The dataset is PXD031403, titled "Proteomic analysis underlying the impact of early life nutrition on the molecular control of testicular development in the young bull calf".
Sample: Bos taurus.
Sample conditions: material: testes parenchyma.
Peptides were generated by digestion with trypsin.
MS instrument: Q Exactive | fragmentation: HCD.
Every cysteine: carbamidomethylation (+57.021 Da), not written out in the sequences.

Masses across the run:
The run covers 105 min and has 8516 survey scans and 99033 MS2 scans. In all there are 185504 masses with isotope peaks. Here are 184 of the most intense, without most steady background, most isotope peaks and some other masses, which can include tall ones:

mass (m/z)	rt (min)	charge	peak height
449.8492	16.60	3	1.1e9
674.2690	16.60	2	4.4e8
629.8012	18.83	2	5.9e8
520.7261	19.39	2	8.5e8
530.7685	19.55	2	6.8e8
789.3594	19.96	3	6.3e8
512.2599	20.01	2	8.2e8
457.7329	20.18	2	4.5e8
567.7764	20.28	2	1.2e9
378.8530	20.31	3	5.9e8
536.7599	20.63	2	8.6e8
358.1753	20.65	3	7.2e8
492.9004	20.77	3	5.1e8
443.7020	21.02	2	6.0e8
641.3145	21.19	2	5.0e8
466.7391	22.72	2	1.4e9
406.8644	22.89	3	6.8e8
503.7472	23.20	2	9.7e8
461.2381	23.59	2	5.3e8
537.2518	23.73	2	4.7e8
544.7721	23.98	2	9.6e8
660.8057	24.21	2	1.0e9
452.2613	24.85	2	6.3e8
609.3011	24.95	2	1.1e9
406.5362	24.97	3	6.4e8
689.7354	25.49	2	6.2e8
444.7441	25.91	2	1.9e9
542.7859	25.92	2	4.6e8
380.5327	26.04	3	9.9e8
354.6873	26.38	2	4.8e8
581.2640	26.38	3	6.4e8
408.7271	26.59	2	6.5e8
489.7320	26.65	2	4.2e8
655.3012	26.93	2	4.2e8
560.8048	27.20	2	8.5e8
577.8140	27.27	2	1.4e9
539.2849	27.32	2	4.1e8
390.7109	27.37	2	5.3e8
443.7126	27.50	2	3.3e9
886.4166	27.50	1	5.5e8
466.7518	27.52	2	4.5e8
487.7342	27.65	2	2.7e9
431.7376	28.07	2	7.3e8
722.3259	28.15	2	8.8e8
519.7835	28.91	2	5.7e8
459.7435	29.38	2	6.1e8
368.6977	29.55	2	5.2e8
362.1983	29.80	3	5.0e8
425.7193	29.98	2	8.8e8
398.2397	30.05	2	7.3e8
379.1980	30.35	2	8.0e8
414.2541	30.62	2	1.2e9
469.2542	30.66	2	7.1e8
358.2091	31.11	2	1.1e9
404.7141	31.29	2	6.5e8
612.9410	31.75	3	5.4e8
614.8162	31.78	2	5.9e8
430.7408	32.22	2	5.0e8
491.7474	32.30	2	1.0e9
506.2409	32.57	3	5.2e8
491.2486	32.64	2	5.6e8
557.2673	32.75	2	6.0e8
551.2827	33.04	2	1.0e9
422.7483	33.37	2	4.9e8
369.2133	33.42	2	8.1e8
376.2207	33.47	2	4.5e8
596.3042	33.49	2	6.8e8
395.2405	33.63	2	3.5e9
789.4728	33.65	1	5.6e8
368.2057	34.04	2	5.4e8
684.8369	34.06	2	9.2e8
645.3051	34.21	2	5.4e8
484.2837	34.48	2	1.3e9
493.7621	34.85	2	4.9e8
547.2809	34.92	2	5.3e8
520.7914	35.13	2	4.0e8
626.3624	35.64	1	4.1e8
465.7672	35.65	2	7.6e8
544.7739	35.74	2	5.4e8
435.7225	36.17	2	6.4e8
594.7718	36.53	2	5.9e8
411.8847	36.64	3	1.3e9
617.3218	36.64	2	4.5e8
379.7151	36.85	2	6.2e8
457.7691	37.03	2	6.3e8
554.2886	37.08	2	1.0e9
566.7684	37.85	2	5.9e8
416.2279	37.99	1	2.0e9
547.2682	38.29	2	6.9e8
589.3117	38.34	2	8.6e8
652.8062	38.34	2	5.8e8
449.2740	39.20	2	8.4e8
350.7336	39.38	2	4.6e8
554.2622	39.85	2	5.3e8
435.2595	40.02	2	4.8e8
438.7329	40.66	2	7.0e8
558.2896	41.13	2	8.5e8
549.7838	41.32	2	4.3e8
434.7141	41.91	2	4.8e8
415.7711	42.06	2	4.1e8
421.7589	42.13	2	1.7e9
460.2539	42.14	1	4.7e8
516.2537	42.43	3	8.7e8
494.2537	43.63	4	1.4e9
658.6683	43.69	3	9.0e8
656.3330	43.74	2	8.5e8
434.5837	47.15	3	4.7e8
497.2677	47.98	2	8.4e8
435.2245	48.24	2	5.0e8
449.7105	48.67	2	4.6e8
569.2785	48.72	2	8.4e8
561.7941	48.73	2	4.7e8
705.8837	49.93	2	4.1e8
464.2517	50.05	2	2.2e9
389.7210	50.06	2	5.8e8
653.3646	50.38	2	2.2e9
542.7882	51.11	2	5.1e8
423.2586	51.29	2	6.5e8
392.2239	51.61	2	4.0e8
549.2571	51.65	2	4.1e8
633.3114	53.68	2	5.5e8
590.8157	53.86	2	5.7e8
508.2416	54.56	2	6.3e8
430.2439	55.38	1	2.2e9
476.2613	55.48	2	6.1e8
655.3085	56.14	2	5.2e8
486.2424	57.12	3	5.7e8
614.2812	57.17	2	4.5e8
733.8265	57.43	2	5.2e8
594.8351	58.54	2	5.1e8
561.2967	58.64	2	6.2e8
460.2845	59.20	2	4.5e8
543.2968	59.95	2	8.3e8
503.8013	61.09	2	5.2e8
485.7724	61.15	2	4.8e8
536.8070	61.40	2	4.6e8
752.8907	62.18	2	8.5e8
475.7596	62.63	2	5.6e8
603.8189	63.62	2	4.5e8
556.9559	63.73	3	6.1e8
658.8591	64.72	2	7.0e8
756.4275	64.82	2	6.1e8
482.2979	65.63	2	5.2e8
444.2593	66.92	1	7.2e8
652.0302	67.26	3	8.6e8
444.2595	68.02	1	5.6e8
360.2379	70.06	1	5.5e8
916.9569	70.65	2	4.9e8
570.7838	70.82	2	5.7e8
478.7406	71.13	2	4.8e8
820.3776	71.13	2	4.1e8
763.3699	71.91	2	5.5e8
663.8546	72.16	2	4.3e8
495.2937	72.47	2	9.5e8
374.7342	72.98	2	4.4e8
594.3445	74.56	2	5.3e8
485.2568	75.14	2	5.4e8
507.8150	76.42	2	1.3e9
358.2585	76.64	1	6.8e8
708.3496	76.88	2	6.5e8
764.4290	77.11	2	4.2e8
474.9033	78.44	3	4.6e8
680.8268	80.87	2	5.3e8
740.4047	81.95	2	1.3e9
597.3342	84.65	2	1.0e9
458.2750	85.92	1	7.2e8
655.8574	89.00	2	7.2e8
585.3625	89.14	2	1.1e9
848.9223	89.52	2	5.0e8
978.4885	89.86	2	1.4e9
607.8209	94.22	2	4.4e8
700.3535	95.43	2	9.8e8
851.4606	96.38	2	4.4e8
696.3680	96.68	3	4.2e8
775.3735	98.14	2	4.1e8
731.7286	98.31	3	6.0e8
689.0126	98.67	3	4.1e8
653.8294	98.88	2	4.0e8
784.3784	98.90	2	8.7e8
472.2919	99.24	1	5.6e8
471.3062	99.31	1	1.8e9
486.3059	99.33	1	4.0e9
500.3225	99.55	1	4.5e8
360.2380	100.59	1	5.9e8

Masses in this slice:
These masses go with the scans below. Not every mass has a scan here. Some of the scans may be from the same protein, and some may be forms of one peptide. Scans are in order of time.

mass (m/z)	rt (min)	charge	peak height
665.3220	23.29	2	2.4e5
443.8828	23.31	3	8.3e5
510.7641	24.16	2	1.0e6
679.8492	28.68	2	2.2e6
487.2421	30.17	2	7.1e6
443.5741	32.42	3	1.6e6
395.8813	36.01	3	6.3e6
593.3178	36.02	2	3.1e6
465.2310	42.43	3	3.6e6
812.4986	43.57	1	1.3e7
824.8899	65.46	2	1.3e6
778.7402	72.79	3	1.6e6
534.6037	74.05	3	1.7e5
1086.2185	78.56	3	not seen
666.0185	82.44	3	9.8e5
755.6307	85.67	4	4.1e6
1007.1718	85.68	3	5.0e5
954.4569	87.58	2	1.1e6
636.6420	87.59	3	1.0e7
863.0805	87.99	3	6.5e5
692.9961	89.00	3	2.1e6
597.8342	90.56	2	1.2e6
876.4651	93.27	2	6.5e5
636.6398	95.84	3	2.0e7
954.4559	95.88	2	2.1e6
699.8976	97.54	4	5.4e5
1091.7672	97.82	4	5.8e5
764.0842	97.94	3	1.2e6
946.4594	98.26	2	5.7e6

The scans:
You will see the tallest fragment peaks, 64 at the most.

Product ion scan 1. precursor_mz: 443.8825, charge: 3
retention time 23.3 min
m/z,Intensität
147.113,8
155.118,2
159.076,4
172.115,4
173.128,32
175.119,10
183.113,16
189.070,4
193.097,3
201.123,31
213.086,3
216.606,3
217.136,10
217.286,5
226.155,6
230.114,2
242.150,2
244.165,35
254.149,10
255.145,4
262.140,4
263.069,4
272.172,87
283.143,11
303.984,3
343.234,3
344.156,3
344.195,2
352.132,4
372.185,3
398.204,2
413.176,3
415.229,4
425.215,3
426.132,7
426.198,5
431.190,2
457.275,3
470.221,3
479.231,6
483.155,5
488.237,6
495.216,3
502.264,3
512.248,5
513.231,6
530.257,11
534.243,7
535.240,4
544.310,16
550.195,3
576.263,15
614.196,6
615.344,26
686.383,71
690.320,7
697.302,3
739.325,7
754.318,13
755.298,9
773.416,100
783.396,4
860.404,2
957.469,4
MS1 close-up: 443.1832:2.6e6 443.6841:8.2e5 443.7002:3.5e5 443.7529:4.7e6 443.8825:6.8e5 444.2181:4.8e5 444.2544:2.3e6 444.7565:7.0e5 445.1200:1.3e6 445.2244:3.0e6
Proposed peptide: MLQPDEKPEDK
How sure: 90%
Could also be: none in contention
Source protein: NAD(P)(+)--arginine ADP-ribosyltransferase (ART3, A0AAF6DM57)
Peak labels:
147.11	y1
262.14	y2
488.24	y4
860.40	y7
957.47	y8
479.23	y8 2+
470.22	y4-H2O
217.14	a2
Further peaks fit a co-eluting peptide: ISAASNVPK (2+), giving b2 201.12, y2 244.17, y3 343.23, y4 457.28, y5 544.31, y6 615.34, y7 686.38, y8 773.42

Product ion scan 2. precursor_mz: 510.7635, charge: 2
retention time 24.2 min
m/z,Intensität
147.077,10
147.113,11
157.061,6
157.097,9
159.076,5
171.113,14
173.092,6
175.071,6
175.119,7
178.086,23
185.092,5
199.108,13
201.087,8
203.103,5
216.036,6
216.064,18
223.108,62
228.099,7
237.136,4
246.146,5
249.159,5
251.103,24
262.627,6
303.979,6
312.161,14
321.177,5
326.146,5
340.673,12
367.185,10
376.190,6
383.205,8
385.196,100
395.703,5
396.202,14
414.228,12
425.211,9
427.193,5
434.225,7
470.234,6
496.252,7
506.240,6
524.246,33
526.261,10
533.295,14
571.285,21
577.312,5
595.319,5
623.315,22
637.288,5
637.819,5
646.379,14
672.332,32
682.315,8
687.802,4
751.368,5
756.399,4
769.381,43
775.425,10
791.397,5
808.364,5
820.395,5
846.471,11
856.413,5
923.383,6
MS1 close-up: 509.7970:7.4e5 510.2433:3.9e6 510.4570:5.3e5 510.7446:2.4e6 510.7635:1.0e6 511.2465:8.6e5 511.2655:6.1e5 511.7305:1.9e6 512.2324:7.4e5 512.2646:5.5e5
Proposed peptide: SSAEIVTEGK
How sure: 90%
Could also be: none in contention
Source protein: Sentrin-specific protease 7 (SENP7, A7MBJ2)
Peak labels:
147.11	y1
434.23	y4
533.30	y5
646.38	y6
775.43	y7
846.47	y8
175.07	b2
157.06	b2-H2O
228.10	b3-H2O
856.41	b9-H2O
147.08	a2

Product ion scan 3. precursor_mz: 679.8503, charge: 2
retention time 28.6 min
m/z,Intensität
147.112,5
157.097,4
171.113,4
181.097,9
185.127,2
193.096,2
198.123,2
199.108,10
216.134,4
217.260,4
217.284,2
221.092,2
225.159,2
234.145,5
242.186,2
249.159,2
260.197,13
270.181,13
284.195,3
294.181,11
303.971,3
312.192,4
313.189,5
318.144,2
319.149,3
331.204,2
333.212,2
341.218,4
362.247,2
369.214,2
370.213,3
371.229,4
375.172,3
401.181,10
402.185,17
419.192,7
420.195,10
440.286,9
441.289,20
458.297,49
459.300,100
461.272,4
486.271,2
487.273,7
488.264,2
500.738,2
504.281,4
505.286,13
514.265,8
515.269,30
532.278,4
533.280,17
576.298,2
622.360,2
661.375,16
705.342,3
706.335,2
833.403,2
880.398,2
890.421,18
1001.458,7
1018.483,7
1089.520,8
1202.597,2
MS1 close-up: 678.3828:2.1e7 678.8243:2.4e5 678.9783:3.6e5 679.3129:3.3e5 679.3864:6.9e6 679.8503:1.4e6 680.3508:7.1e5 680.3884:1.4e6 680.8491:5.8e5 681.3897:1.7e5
Proposed peptide: GVLAQGQEDGAVSK
How sure: 99%
Could also be: none in contention
Source protein: Regulatory factor X5 (RFX5, E1BGG6)
Peak labels:
147.11	y1
234.15	y2
333.21	y3
461.27	y5
576.30	y6
705.34	y7
833.40	y8
890.42	y9
1018.48	y10
1089.52	y11
1202.60	y12
157.10	b2
270.18	b3
341.22	b4
216.13	y2-H2O
1001.46	y10-NH3
500.74	y10-H2O 2+
242.19	a3

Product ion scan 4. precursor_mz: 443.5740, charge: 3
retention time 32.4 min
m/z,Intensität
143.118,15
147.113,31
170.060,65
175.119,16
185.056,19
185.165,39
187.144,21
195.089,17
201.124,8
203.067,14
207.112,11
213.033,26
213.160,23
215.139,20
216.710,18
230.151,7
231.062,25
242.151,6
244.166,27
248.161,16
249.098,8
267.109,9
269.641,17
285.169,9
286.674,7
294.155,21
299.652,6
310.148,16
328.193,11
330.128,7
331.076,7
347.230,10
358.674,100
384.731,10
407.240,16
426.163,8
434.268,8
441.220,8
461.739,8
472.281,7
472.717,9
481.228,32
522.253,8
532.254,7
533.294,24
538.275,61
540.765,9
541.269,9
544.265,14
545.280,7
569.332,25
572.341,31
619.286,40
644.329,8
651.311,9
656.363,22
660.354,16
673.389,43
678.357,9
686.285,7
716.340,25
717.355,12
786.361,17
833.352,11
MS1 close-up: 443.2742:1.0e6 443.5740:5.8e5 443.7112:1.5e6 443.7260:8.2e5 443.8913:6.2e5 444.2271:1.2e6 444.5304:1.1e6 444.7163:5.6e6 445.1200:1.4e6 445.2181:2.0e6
Proposed peptide: GHVLPSSIPHER
How sure: 99%
Could also be: none in contention
Source protein: Regulatory factor X5 (RFX5, E1BGG6)
Peak labels:
175.12	y1
441.22	y3
538.28	y4
269.64	y4 2+
461.74	y8 2+
195.09	b2
294.16	b3
407.24	b4
678.36	b7
660.35	b7-H2O

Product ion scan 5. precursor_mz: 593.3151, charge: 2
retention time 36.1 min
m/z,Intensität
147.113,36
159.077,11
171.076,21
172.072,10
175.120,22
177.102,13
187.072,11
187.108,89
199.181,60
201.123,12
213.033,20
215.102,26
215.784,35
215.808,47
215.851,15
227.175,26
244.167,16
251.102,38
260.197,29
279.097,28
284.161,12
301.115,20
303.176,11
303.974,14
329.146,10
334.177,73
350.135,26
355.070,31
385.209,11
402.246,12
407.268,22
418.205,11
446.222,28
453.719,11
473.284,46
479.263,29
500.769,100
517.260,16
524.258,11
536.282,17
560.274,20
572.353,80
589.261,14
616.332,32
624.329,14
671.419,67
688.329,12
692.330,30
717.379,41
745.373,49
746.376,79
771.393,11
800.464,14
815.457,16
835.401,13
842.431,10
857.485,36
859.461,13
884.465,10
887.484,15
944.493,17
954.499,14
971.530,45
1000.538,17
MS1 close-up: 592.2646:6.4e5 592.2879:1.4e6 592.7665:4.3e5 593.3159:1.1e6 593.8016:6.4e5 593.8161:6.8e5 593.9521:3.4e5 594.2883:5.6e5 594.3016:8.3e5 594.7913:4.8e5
Proposed peptide: DVNGEVVAVQR
How sure: 99%
Could also be: none in contention
Source protein: DNA repair protein RAD50 (RAD50, G3X6W2)
Peak labels:
175.12	y1
303.18	y2
402.25	y3
473.28	y4
572.35	y5
671.42	y6
800.46	y7
857.49	y8
971.53	y9
215.10	b2
329.15	b3
954.50	y9-NH3
187.11	a2
301.12	int. NGE
385.21	int. GEVV

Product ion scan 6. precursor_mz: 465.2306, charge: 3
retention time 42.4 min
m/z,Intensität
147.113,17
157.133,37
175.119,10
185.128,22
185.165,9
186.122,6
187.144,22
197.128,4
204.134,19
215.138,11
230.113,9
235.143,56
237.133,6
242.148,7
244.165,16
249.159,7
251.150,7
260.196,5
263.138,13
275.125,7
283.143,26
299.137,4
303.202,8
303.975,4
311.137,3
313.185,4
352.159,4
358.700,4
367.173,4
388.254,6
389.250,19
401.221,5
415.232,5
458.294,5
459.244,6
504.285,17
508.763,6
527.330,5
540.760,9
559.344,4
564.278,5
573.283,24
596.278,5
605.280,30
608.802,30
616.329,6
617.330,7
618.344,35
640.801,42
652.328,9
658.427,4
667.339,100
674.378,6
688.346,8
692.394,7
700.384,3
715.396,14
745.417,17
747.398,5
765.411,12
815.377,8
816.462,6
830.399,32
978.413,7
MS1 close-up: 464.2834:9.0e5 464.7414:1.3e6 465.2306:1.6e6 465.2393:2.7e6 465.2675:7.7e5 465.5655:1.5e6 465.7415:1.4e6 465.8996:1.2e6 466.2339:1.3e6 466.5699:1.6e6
Proposed peptide: LAEM(+15.99)DRDLMVGK
How sure: 55%
Could also be: LAEMDRDLM(+15.99)VGK, probability 45%
Source protein: Protein LZIC (LZIC, Q3SZ96)
Peak labels (best match):
147.11	y1
204.13	y2
303.20	y3
540.76	y9 2+
605.28	y10 2+
640.80	y11 2+
185.13	b2
186.12	y2-H2O
401.22	y7-NH3 2+
508.76	y9-CH4SO 2+
573.28	y10-CH4SO 2+
596.28	y10-H2O 2+
608.80	y11-CH4SO 2+
157.13	a2

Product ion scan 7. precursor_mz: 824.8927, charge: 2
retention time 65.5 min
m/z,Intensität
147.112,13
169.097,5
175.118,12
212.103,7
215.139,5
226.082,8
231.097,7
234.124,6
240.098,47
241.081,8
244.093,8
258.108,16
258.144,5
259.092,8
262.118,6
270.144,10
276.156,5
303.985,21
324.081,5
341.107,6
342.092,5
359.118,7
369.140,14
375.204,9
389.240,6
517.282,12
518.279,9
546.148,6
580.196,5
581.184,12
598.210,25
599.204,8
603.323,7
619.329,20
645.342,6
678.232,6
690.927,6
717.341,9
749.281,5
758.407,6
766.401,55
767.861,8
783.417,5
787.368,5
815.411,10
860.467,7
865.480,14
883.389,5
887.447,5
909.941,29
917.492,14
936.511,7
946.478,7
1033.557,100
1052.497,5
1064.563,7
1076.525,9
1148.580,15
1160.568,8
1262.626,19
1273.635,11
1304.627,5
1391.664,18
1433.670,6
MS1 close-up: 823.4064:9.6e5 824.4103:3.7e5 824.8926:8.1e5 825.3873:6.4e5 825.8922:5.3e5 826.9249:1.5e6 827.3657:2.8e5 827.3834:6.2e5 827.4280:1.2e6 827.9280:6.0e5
Proposed peptide: EQENDPAVFTELEK
How sure: 99%
Could also be: none in contention
Source protein: Sentrin-specific protease 7 (SENP7, A7MBJ2)
Peak labels:
147.11	y1
276.16	y2
389.24	y3
518.28	y4
619.33	y5
766.40	y6
865.48	y7
936.51	y8
1033.56	y9
517.28	y9 2+
1148.58	y10
1262.63	y11
1391.66	y12
258.11	b2
883.39	b8
258.14	y2-H2O
240.10	b2-H2O
241.08	b2-NH3
369.14	b3-H2O
598.21	b5-H2O
599.20	b5-NH3
169.10	int. PA
226.08	int. EN-H2O
231.10	int. TE
244.09	int. EN
341.11	int. END-H2O
359.12	int. END

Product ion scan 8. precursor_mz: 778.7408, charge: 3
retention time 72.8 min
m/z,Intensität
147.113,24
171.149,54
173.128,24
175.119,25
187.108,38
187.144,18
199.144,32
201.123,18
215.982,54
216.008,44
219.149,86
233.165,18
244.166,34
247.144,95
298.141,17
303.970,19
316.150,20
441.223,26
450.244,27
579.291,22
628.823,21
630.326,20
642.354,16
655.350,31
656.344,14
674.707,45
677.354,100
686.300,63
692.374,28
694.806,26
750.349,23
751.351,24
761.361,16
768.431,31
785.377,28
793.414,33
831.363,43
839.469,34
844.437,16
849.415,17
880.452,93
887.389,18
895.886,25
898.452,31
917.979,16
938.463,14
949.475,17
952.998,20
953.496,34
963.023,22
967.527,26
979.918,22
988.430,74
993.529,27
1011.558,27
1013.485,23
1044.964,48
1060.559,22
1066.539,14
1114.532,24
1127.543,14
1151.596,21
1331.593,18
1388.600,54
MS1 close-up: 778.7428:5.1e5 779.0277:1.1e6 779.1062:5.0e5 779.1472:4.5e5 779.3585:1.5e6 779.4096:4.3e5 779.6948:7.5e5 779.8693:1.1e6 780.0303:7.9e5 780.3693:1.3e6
Proposed peptide: RLEQQLAQTDGTLSTLEFQR
How sure: 99%
Could also be: none in contention
Source protein: Charged multivesicular body protein 4a (CHMP4A, A2VDY3)
Peak labels:
175.12	y1
450.24	y3
579.29	y4
692.37	y5
793.41	y6
880.45	y7
993.53	y8
1151.60	y10
655.35	b5
768.43	b6
839.47	b7
967.53	b8
Further peaks fit a co-eluting peptide: VFIGQECIGGCTDLVNMHER (3+), giving b2 247.14, y5 686.30, y7 898.45, y8 1013.49, y9 1114.53, y12 1388.60

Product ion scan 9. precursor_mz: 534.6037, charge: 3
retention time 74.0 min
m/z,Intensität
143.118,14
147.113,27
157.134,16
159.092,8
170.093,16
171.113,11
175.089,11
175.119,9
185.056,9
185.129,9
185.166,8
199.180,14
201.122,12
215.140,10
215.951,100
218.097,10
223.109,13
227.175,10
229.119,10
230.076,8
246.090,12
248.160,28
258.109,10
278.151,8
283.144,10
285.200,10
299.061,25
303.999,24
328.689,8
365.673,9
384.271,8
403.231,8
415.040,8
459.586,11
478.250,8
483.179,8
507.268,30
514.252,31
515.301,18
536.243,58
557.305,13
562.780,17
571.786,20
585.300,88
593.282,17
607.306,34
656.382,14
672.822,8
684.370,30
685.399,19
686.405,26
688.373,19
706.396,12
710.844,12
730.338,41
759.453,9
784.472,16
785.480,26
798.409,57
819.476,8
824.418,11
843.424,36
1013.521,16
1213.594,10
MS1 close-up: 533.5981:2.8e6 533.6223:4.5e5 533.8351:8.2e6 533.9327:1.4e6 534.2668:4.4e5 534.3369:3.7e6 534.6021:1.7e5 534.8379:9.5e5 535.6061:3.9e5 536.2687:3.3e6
Proposed peptide: unidentified

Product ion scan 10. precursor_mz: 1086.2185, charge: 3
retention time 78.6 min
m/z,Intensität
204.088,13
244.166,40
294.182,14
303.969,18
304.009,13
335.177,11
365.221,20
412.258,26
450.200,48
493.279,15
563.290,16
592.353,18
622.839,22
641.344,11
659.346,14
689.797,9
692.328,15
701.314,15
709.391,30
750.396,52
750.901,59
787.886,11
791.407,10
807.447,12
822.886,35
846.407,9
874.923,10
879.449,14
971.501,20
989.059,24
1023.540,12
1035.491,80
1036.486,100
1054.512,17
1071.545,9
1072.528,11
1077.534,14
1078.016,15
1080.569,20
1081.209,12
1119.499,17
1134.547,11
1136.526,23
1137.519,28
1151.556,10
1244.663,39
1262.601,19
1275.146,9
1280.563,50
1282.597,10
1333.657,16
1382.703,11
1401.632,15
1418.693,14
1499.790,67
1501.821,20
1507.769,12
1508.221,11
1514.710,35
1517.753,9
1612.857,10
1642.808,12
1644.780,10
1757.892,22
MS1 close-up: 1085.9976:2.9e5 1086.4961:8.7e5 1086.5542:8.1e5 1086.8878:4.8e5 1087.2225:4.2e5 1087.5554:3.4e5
Proposed peptide: ELLHVGDEEEEPPVALPSAPSTHLPAEPAPK
How sure: 90%
Could also be: none in contention
Source protein: Charged multivesicular body protein 4a (CHMP4A, A2VDY3)
Peak labels:
244.17	y2
412.26	y4
709.39	y7
1244.66	y12
622.84	y12 2+
1499.79	y15
750.40	y15 2+
1612.86	y16
989.06	y20 2+
1382.70	y27 2+
1507.77	y29 2+
493.28	b4
592.35	b5
1280.56	b11
1644.78	b15
822.89	b15 2+
1757.89	b16
879.45	b16 2+
294.18	int. PPV
365.22	int. PPVA
750.90	y15 2+ isotope

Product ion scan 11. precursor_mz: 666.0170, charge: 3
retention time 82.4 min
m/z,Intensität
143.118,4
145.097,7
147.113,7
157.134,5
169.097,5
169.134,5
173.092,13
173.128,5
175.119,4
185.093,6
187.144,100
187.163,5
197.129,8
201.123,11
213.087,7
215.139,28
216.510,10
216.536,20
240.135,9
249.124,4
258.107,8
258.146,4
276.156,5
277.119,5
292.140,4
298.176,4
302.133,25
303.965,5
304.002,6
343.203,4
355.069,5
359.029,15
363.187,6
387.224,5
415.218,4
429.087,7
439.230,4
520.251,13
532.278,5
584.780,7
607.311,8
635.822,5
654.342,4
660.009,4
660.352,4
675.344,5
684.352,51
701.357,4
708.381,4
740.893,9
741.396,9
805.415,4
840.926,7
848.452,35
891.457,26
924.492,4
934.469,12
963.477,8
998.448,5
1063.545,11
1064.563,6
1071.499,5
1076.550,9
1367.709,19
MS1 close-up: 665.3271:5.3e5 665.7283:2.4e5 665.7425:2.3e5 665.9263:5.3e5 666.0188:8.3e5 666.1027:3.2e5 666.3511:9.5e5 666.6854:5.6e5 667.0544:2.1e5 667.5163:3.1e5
Proposed peptide: TITAEIPGHLDPGFLASEK
How sure: 99%
Could also be: none in contention
Source protein: LOC615069 protein (LOC615069, A5PJU4)
Peak labels:
147.11	y1
276.16	y2
363.19	y3
848.45	y8
963.48	y9
607.31	y11 2+
635.82	y12 2+
684.35	y13 2+
740.89	y14 2+
805.42	y15 2+
840.93	y16 2+
891.46	y17 2+
215.14	b2
387.22	b4
258.15	y2-H2O
173.09	y3-H2O 2+
675.34	y13-H2O 2+
197.13	b2-H2O
298.18	b3-H2O
187.14	a2
660.01	p-H2O 3+
185.09	int. DP-CO
213.09	int. DP
292.14	int. PGH
302.13	int. TAE
415.22	int. ITAE
520.25	int. PGHLD
741.40	y14 2+ isotope

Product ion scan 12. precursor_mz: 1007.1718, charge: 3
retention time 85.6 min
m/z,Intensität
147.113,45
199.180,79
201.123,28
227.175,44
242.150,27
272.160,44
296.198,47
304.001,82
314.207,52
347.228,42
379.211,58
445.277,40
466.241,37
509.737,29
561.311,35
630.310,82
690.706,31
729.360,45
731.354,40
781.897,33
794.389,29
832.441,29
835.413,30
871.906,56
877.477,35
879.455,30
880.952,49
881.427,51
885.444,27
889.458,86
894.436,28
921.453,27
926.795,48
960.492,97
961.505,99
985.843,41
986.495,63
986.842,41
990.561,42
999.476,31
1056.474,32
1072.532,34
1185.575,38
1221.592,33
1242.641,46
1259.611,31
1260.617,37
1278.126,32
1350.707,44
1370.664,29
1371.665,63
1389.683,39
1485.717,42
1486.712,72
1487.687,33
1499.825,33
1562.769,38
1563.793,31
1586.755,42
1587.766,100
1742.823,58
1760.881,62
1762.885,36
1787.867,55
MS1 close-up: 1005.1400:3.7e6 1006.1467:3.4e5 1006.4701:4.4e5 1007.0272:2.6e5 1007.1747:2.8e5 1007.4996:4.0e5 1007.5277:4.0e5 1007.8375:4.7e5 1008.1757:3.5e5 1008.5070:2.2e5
Proposed peptide: IQHSITAQDHQPTPDSCIISM(+15.99)VVGQLK
How sure: 90%
Could also be: none in contention
Source protein: Nuclear transport factor 2 (NUTF2, Q32KP9)
Peak labels:
147.11	y1
445.28	y4
877.48	y8
990.56	y9
1350.71	y12
1562.77	y14
781.90	y14 2+
1760.88	y16
880.95	y16 2+
1389.68	y25 2+
926.80	y25 3+
242.15	b2
379.21	b3
466.24	b4
879.46	b8
1259.61	b11
630.31	b11 2+
729.36	b13 2+
835.41	b15 2+
561.31	b5-H2O
1371.67	b25-H2O 2+
985.84	p-CH4SO 3+
296.20	int. IIS-H2O
314.21	int. IIS
1260.62	b11 isotope

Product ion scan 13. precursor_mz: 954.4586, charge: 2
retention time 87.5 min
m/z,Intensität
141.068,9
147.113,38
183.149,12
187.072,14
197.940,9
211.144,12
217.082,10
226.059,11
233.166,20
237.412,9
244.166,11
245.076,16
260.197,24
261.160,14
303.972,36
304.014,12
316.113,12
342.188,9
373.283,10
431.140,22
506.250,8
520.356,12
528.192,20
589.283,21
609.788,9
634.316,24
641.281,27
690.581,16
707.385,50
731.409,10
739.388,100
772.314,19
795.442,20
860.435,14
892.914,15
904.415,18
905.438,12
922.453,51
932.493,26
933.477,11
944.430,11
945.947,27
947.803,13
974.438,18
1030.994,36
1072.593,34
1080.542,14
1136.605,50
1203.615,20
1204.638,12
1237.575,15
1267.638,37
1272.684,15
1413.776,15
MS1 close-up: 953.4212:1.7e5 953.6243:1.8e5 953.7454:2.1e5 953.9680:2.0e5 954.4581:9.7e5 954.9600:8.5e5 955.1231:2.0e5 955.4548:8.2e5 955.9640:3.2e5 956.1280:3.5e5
Proposed peptide: ADEDPIMGFHQM(+15.99)FLLK
How sure: 99%
Could also be: none in contention
Source protein: Nuclear transport factor 2 (NUTF2, Q32KP9)
Peak labels:
147.11	y1
260.20	y2
373.28	y3
520.36	y4
795.44	y6
932.49	y7
1136.61	y9
1267.64	y10
634.32	y10 2+
739.39	y12 2+
187.07	b2
316.11	b3
431.14	b4
528.19	b5
641.28	b6
772.31	b7
1072.59	y9-CH4SO
1413.78	y12-CH4SO
707.39	y12-CH4SO 2+
922.45	p-CH4SO 2+
945.95	p-NH3 2+
183.15	int. PI-CO
211.14	int. PI
217.08	int. DE-CO
233.17	int. FL-CO
245.08	int. DE
261.16	int. FL

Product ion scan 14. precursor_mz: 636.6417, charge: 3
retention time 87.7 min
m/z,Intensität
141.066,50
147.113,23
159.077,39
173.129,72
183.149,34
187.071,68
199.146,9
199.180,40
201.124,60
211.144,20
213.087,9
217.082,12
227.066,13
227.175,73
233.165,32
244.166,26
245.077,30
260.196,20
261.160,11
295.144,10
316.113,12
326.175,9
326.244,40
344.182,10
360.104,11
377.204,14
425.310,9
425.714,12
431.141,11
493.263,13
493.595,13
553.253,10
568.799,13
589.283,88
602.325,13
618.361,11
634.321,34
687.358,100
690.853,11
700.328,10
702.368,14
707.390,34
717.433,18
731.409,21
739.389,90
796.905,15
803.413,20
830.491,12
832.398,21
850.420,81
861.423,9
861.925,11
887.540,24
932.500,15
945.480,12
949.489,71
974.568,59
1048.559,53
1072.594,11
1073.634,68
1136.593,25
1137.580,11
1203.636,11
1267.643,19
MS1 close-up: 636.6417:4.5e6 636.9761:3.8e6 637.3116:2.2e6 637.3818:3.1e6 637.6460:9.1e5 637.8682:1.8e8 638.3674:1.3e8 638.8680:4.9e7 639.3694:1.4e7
Same neutral mass as scan 13, in a different charge state and at about the same time. Recurring here: scan 13's b4, y1, y2, y7, y9, y10, y10 2+ and y12 2+.
Proposed peptide: ADEDPIMGFHQM(+15.99)FLLK
How sure: 99%
Could also be: none in contention
Source protein: Nuclear transport factor 2 (NUTF2, Q32KP9)
Peak labels:
147.11	y1
260.20	y2
932.50	y7
1136.59	y9
568.80	y9 2+
1267.64	y10
634.32	y10 2+
739.39	y12 2+
796.91	y13 2+
861.42	y14 2+
187.07	b2
316.11	b3
431.14	b4
1072.59	y9-CH4SO
1203.64	y10-CH4SO
602.33	y10-CH4SO 2+
707.39	y12-CH4SO 2+
159.08	a2
360.10	int. DED
861.93	y14 2+ isotope
Further peaks fit a co-eluting peptide: LFTFHADICTLPDTEK (3+), giving b2 261.16, y3 377.20, y5 589.28, y6 702.37, y7 803.41, b7 832.40, b8 945.48

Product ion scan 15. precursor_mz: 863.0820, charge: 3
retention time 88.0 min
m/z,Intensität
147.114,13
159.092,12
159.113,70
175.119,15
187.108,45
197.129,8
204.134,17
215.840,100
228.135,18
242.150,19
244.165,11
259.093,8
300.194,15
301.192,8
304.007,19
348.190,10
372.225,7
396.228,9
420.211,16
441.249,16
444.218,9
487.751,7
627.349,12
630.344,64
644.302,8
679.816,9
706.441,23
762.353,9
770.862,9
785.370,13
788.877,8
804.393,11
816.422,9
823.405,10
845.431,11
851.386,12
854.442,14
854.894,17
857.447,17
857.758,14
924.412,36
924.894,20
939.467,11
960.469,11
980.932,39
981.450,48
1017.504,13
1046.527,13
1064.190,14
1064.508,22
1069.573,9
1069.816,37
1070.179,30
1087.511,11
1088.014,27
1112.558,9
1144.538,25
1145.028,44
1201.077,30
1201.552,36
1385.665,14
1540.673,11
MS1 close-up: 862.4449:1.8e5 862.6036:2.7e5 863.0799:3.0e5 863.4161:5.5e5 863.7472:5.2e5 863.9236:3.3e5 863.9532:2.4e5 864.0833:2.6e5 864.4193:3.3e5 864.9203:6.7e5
Proposed peptide: SVLNNVIFCHQEESNWPLSEGK
How sure: 99%
Could also be: none in contention
Source protein: DNA repair protein RAD50 (RAD50, G3X6W2)
Peak labels:
147.11	y1
204.13	y2
420.21	y4
630.34	y6
816.42	y7
1017.50	y9
1540.67	y13
770.86	y13 2+
924.41	y15 2+
980.93	y16 2+
1087.51	y18 2+
1144.54	y19 2+
1201.08	y20 2+
187.11	b2
300.19	b3
627.35	b6
762.35	y13-NH3 2+
396.23	b4-H2O
159.11	a2
441.25	int. VLNN
159.09	imm W
1088.01	y18 2+ isotope

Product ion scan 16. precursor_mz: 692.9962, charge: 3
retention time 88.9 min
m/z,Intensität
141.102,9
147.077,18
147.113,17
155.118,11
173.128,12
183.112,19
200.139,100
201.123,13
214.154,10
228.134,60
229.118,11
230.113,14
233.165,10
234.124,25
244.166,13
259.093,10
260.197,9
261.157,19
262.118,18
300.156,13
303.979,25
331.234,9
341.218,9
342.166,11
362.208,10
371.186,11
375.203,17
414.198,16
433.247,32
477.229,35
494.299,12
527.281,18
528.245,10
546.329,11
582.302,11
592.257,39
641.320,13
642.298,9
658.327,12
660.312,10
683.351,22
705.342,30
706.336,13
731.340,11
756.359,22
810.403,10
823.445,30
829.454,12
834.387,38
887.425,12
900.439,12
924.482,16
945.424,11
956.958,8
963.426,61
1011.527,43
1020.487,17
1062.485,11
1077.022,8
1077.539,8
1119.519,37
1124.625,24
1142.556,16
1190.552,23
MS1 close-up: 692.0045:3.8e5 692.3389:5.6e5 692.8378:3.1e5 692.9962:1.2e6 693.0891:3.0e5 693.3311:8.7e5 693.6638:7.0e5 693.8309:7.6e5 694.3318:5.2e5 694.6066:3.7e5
Proposed peptide: NIADLMTQAGVEELDSENK
How sure: 99%
Could also be: none in contention
Source protein: Heat shock factor-binding protein 1 (HSBP1, Q3ZC22)
Peak labels:
147.11	y1
261.16	y2
477.23	y4
592.26	y5
705.34	y6
834.39	y7
963.43	y8
1062.49	y9
1119.52	y10
1190.55	y11
228.13	b2
414.20	b4
527.28	b5
658.33	b6
887.43	b8
230.11	y4-H2O 2+
945.42	y8-H2O
200.14	a2
201.12	int. DL-CO
229.12	int. DL
259.09	int. EE
300.16	int. IAD

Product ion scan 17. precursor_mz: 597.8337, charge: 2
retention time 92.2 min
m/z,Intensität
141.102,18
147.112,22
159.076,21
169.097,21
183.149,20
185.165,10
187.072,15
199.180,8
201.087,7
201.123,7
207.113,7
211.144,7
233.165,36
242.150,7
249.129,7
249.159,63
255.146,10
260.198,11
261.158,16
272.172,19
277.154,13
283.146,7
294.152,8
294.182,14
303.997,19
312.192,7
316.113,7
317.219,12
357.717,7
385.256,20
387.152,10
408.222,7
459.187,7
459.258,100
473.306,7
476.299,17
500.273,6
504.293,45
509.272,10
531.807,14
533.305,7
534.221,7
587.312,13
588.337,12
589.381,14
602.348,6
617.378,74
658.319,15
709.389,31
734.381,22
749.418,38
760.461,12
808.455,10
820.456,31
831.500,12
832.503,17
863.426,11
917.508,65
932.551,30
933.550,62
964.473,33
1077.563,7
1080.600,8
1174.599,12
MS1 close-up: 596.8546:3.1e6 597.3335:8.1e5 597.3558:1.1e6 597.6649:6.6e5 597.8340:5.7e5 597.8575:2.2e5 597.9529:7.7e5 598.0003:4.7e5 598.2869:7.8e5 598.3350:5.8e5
Proposed peptide: YLPAFENVLK via the M+1 peak
How sure: 90%
Could also be: none in contention
Source protein: Glutathione S-transferase A1 (GSTA1, Q28035)
Peak labels:
147.11	y1
260.20	y2
473.31	y4
602.35	y5
749.42	y6
820.46	y7
917.51	y8
459.26	y8 2+
277.15	b2
249.16	a2
658.32	int. PAFENV
Further peaks fit a co-eluting peptide: DAEAFYASEVLSTNFK (3+), giving b2 187.07, y2 294.18, b3 316.11, b4 387.15, y3 408.22, y4 509.27, b5 534.22, y6 709.39, y7 808.46

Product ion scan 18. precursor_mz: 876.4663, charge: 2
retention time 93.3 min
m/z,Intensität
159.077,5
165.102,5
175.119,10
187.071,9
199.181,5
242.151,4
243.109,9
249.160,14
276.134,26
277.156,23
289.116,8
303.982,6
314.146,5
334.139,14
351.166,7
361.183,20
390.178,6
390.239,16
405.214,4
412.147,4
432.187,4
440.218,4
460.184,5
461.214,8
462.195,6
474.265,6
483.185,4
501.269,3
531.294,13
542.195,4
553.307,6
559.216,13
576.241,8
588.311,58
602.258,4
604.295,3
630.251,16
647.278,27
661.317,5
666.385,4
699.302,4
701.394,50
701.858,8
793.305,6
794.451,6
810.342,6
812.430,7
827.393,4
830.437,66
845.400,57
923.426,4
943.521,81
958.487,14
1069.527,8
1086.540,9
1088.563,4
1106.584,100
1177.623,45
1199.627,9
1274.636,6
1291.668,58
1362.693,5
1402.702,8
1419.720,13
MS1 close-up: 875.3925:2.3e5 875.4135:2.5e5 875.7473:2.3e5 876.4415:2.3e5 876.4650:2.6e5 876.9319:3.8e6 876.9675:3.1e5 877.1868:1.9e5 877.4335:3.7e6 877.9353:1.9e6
Proposed peptide: LYLYLQLPSGPSTGDK
How sure: 99%
Could also be: none in contention
Source protein: Regulatory factor X5 (RFX5, E1BGG6)
Peak labels:
604.30	y6
661.32	y7
845.40	y9
958.49	y10
1086.54	y11
1199.63	y12
1362.69	y13
277.16	b2
390.24	b3
553.31	b4
666.39	b5
794.45	b6
827.39	y9-H2O
1069.53	y11-NH3
249.16	a2

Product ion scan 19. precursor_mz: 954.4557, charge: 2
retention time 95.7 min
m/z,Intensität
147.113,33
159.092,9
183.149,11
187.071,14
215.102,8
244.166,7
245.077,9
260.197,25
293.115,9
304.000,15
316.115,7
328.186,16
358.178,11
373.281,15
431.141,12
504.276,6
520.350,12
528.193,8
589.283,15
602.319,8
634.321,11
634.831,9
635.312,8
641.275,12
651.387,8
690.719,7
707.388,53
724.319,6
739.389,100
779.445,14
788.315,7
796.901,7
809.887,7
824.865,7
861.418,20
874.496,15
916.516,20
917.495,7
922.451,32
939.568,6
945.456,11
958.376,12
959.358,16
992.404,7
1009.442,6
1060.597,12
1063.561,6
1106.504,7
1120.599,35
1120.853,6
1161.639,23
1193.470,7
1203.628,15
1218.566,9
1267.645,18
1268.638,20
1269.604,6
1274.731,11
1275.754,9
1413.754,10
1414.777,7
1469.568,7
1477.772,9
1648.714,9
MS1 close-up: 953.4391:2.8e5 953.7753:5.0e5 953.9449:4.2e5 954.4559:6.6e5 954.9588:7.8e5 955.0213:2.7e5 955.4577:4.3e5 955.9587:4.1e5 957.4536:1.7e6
The same precursor as scan 13, but 8 min later. A modification may sit on another residue here, which would move the fragments between the two sites. The peaks in common include scan 13's b6, y1, y2, y3, y4, y10, y10 2+ and y12 2+.
Proposed peptide: ADEDPIM(+15.99)GFHQMFLLK
How sure: 99%
Could also be: none in contention
Source protein: Nuclear transport factor 2 (NUTF2, Q32KP9)
Peak labels:
147.11	y1
260.20	y2
373.28	y3
520.35	y4
651.39	y5
779.45	y6
916.52	y7
1120.60	y9
1267.65	y10
634.32	y10 2+
1477.77	y12
739.39	y12 2+
796.90	y13 2+
861.42	y14 2+
187.07	b2
316.12	b3
431.14	b4
528.19	b5
641.28	b6
788.32	b7
992.40	b9
1648.71	b14
824.87	b14 2+
1203.63	y10-CH4SO
602.32	y10-CH4SO 2+
707.39	y12-CH4SO 2+
724.32	b7-CH4SO
922.45	p-CH4SO 2+
945.46	p-H2O 2+
245.08	int. DE
358.18	int. PIM(+15.99)
1268.64	y10 isotope

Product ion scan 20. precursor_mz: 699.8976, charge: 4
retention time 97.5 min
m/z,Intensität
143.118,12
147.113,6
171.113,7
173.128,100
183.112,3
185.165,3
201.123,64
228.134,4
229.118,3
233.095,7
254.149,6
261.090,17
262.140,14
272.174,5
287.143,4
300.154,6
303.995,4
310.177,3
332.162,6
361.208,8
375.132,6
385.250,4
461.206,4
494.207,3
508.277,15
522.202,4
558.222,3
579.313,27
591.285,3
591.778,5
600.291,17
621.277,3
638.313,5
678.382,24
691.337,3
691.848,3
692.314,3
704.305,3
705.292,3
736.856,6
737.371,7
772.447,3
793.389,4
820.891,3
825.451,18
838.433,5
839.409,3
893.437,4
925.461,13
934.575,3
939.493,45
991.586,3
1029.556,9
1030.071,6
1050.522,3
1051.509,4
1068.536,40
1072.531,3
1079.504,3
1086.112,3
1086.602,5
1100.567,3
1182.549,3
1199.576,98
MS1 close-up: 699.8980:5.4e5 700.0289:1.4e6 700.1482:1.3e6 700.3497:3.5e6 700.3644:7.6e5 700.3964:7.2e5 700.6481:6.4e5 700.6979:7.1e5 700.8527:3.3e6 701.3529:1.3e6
Proposed peptide: GIEVVQLNLSRPIEEQGPLDVIIHK
How sure: 90%
Could also be: none in contention
Source protein: Inositol-tetrakisphosphate 1-kinase (ITPK1, P0C0T1)
Peak labels:
147.11	y1
934.58	y8
991.59	y9
1029.56	y18 2+
1086.11	y19 2+
171.11	b2
300.15	b3
143.12	a2
Further peaks fit a co-eluting peptide: TVMENFVAFVDK (2+), giving b2 201.12, y2 262.14, b3 332.16, y3 361.21, b4 461.21, y4 508.28, y5 579.31, y6 678.38, y7 825.45, y8 939.49, y9 1068.54, y10 1199.58

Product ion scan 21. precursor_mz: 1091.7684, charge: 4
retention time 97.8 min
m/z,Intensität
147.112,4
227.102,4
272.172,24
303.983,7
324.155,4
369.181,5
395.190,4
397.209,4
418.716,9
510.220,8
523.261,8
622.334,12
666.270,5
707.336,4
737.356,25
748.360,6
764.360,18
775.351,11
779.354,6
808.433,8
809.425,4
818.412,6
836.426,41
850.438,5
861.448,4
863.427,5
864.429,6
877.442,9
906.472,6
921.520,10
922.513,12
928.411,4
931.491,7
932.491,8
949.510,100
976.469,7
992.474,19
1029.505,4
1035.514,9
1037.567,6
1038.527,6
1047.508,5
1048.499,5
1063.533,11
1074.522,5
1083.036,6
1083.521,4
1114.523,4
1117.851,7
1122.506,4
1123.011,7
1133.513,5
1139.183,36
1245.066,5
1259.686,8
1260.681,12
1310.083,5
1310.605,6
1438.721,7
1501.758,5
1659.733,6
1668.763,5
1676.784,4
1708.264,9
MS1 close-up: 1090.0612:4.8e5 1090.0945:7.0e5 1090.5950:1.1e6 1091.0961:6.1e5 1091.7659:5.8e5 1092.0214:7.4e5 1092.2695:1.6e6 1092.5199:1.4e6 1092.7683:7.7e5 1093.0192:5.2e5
Proposed peptide: HSNALVDVLPPEADSSIM(+15.99)MLTSDQKPDVMYADIGGM(+15.99)DIQK
How sure: 35%
Could also be: HSNALVDVLPPEADSSIMM(+15.99)LTSDQKPDVMYADIGGM(+15.99)DIQK, probability 35%; HSNALVDVLPPEADSSIMMLTSDQKPDVM(+15.99)YADIGGM(+15.99)DIQK, probability 15%; another sequence or form, probability 15%
Source protein: 26S proteasome regulatory subunit 6B (PSMC4, Q3T030)
Peak labels (best match):
147.11	y1
707.34	y6
764.36	y7
877.44	y8
992.47	y9
1668.76	y15
1114.52	y20 2+
1310.08	y23 2+
1659.73	y30 2+
1708.26	y31 2+
1139.18	y31 3+
523.26	b5
622.33	b6
737.36	b7
369.18	b7 2+
836.43	b8
418.72	b8 2+
949.51	b9
818.41	b8-H2O
931.49	b9-H2O
932.49	b9-NH3
864.43	b17-H2O 2+
808.43	a8
227.10	int. PE
324.16	int. PPE
395.19	int. PPEA
510.22	int. PPEAD

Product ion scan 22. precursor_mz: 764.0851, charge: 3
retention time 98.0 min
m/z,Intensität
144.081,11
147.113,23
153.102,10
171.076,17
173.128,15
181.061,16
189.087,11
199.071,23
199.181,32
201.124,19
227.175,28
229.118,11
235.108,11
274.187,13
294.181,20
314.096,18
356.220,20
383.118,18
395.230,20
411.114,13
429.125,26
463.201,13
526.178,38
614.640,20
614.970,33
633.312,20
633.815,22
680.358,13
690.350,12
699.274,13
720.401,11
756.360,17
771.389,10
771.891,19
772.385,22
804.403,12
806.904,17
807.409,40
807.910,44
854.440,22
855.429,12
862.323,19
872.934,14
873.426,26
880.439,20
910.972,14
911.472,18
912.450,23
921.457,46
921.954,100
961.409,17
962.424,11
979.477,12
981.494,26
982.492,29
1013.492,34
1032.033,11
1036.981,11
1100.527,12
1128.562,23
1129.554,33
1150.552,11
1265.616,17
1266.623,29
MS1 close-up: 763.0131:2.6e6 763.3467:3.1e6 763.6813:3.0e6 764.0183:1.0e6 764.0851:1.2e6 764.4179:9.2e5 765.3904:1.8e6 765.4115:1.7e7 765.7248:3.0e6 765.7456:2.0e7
Proposed peptide: LLELLTTEILHPDSEAPNGVK via the M+1 peak
How sure: 80%
Could also be: another sequence or form, probability 20%
Source protein: Ribosomal RNA processing 1 (RRP1, Q148H9), if the peptide is right
Peak labels:
147.11	y1
1013.49	y10
1150.55	y11
854.44	y16 2+
910.97	y17 2+
1032.03	y19 2+
227.18	b2
356.22	b3
680.36	y13-NH3 2+
199.18	a2
911.47	y17 2+ isotope

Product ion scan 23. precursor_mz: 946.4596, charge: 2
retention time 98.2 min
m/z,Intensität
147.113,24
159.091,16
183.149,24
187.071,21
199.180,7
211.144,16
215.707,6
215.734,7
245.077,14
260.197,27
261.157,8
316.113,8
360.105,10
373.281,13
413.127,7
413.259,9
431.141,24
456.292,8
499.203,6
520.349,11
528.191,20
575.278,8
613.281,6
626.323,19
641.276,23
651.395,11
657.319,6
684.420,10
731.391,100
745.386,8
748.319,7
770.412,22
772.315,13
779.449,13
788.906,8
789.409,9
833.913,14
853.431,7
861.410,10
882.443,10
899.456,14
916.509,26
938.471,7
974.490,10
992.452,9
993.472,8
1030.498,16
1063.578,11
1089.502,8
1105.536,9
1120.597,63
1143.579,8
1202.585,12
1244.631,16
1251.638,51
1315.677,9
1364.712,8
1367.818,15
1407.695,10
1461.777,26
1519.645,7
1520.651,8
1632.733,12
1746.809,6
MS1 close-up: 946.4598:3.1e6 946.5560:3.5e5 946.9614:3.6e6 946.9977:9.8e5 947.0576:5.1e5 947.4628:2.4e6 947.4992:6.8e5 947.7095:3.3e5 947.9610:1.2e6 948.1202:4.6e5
Compared with scan 19, the neutral mass is about 15.99 Da lighter. The peaks in common include scan 19's y1, y2, y3, y4, y5, y6, y7 and y9. Moved by the same mass, divided by the ion's charge: that scan's b7 to 772.32, b14 to 1632.73, y10 to 1251.64, y10 2+ to 626.32, y12 to 1461.78.
Proposed peptide: ADEDPIMGFHQMFLLK
How sure: 99%
Could also be: none in contention
Source protein: Nuclear transport factor 2 (NUTF2, Q32KP9)
Peak labels:
147.11	y1
260.20	y2
373.28	y3
520.35	y4
651.40	y5
779.45	y6
916.51	y7
1063.58	y8
1120.60	y9
1251.64	y10
626.32	y10 2+
1364.71	y11
1461.78	y12
731.39	y12 2+
788.91	y13 2+
853.43	y14 2+
187.07	b2
316.11	b3
431.14	b4
528.19	b5
641.28	b6
772.32	b7
1519.65	b13
1632.73	b14
413.13	b4-H2O
613.28	a6
183.15	int. PI-CO
211.14	int. PI
245.08	int. DE
360.11	int. DED
789.41	y13 2+ isotope
1520.65	b13 isotope

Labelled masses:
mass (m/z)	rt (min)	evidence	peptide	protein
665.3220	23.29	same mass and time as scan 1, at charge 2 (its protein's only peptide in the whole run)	MLQPDEKPEDK	ART3 (rests on one peptide)
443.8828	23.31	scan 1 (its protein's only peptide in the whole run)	MLQPDEKPEDK	ART3 (rests on one peptide)
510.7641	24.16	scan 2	SSAEIVTEGK	SENP7
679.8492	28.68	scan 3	GVLAQGQEDGAVSK	RFX5
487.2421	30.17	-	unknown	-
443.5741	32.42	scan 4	GHVLPSSIPHER	RFX5
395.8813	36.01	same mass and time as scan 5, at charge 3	DVNGEVVAVQR	RAD50
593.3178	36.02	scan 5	DVNGEVVAVQR	RAD50
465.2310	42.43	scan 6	LAEM(+15.99)DRDLMVGK (site uncertain)	LZIC
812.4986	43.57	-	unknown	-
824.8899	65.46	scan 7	EQENDPAVFTELEK	SENP7
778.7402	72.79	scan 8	RLEQQLAQTDGTLSTLEFQR	CHMP4A
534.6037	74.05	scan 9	unknown	-
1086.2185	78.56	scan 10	ELLHVGDEEEEPPVALPSAPSTHLPAEPAPK	CHMP4A
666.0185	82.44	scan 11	TITAEIPGHLDPGFLASEK	LOC615069 protein (A5PJU4)
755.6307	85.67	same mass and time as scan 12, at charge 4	IQHSITAQDHQPTPDSCIISM(+15.99)VVGQLK	NUTF2
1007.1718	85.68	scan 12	IQHSITAQDHQPTPDSCIISM(+15.99)VVGQLK	NUTF2
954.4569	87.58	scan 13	ADEDPIMGFHQM(+15.99)FLLK	NUTF2
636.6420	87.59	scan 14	ADEDPIMGFHQM(+15.99)FLLK	NUTF2
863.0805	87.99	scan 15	SVLNNVIFCHQEESNWPLSEGK	RAD50
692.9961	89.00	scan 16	NIADLMTQAGVEELDSENK	HSBP1
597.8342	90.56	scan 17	YLPAFENVLK via the M+1 peak	GSTA1
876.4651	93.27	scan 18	LYLYLQLPSGPSTGDK	RFX5
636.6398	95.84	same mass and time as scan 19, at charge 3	ADEDPIM(+15.99)GFHQMFLLK	NUTF2
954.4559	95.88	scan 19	ADEDPIM(+15.99)GFHQMFLLK	NUTF2
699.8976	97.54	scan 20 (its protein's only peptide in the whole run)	GIEVVQLNLSRPIEEQGPLDVIIHK	ITPK1 (rests on one peptide)
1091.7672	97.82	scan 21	HSNALVDVLPPEADSSIM(+15.99)MLTSDQKPDVMYADIGGM(+15.99)DIQK (site uncertain)	PSMC4
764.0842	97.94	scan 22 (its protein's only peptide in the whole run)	LLELLTTEILHPDSEAPNGVK via the M+1 peak (uncertain)	RRP1, if the peptide is right (rests on one peptide)
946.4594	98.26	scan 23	ADEDPIMGFHQMFLLK	NUTF2

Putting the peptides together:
- Scans 2 and 7: 2 peptides of Sentrin-specific protease 7 (SENP7, A7MBJ2). These scans cover residues 11-20 and 327-340 of its 1047 residues.
- Scans 3, 4 and 18: 3 peptides of Regulatory factor X5 (RFX5, E1BGG6). These scans cover residues 119-134, 584-597 and 653-664 of its 672 residues.
- Scans 5 and 15: 2 peptides of DNA repair protein RAD50 (RAD50, G3X6W2). These scans cover residues 88-98 and 149-170 of its 1312 residues.
- Scans 8 and 10: 2 peptides of Charged multivesicular body protein 4a (CHMP4A, A2VDY3). These scans cover residues 71-90 and 176-206 of its 222 residues.
- Scans 12, 13, 14, 19 and 23: 2 peptides of Nuclear transport factor 2 (NUTF2, Q32KP9). These scans cover residues 64-106 of its 127 residues.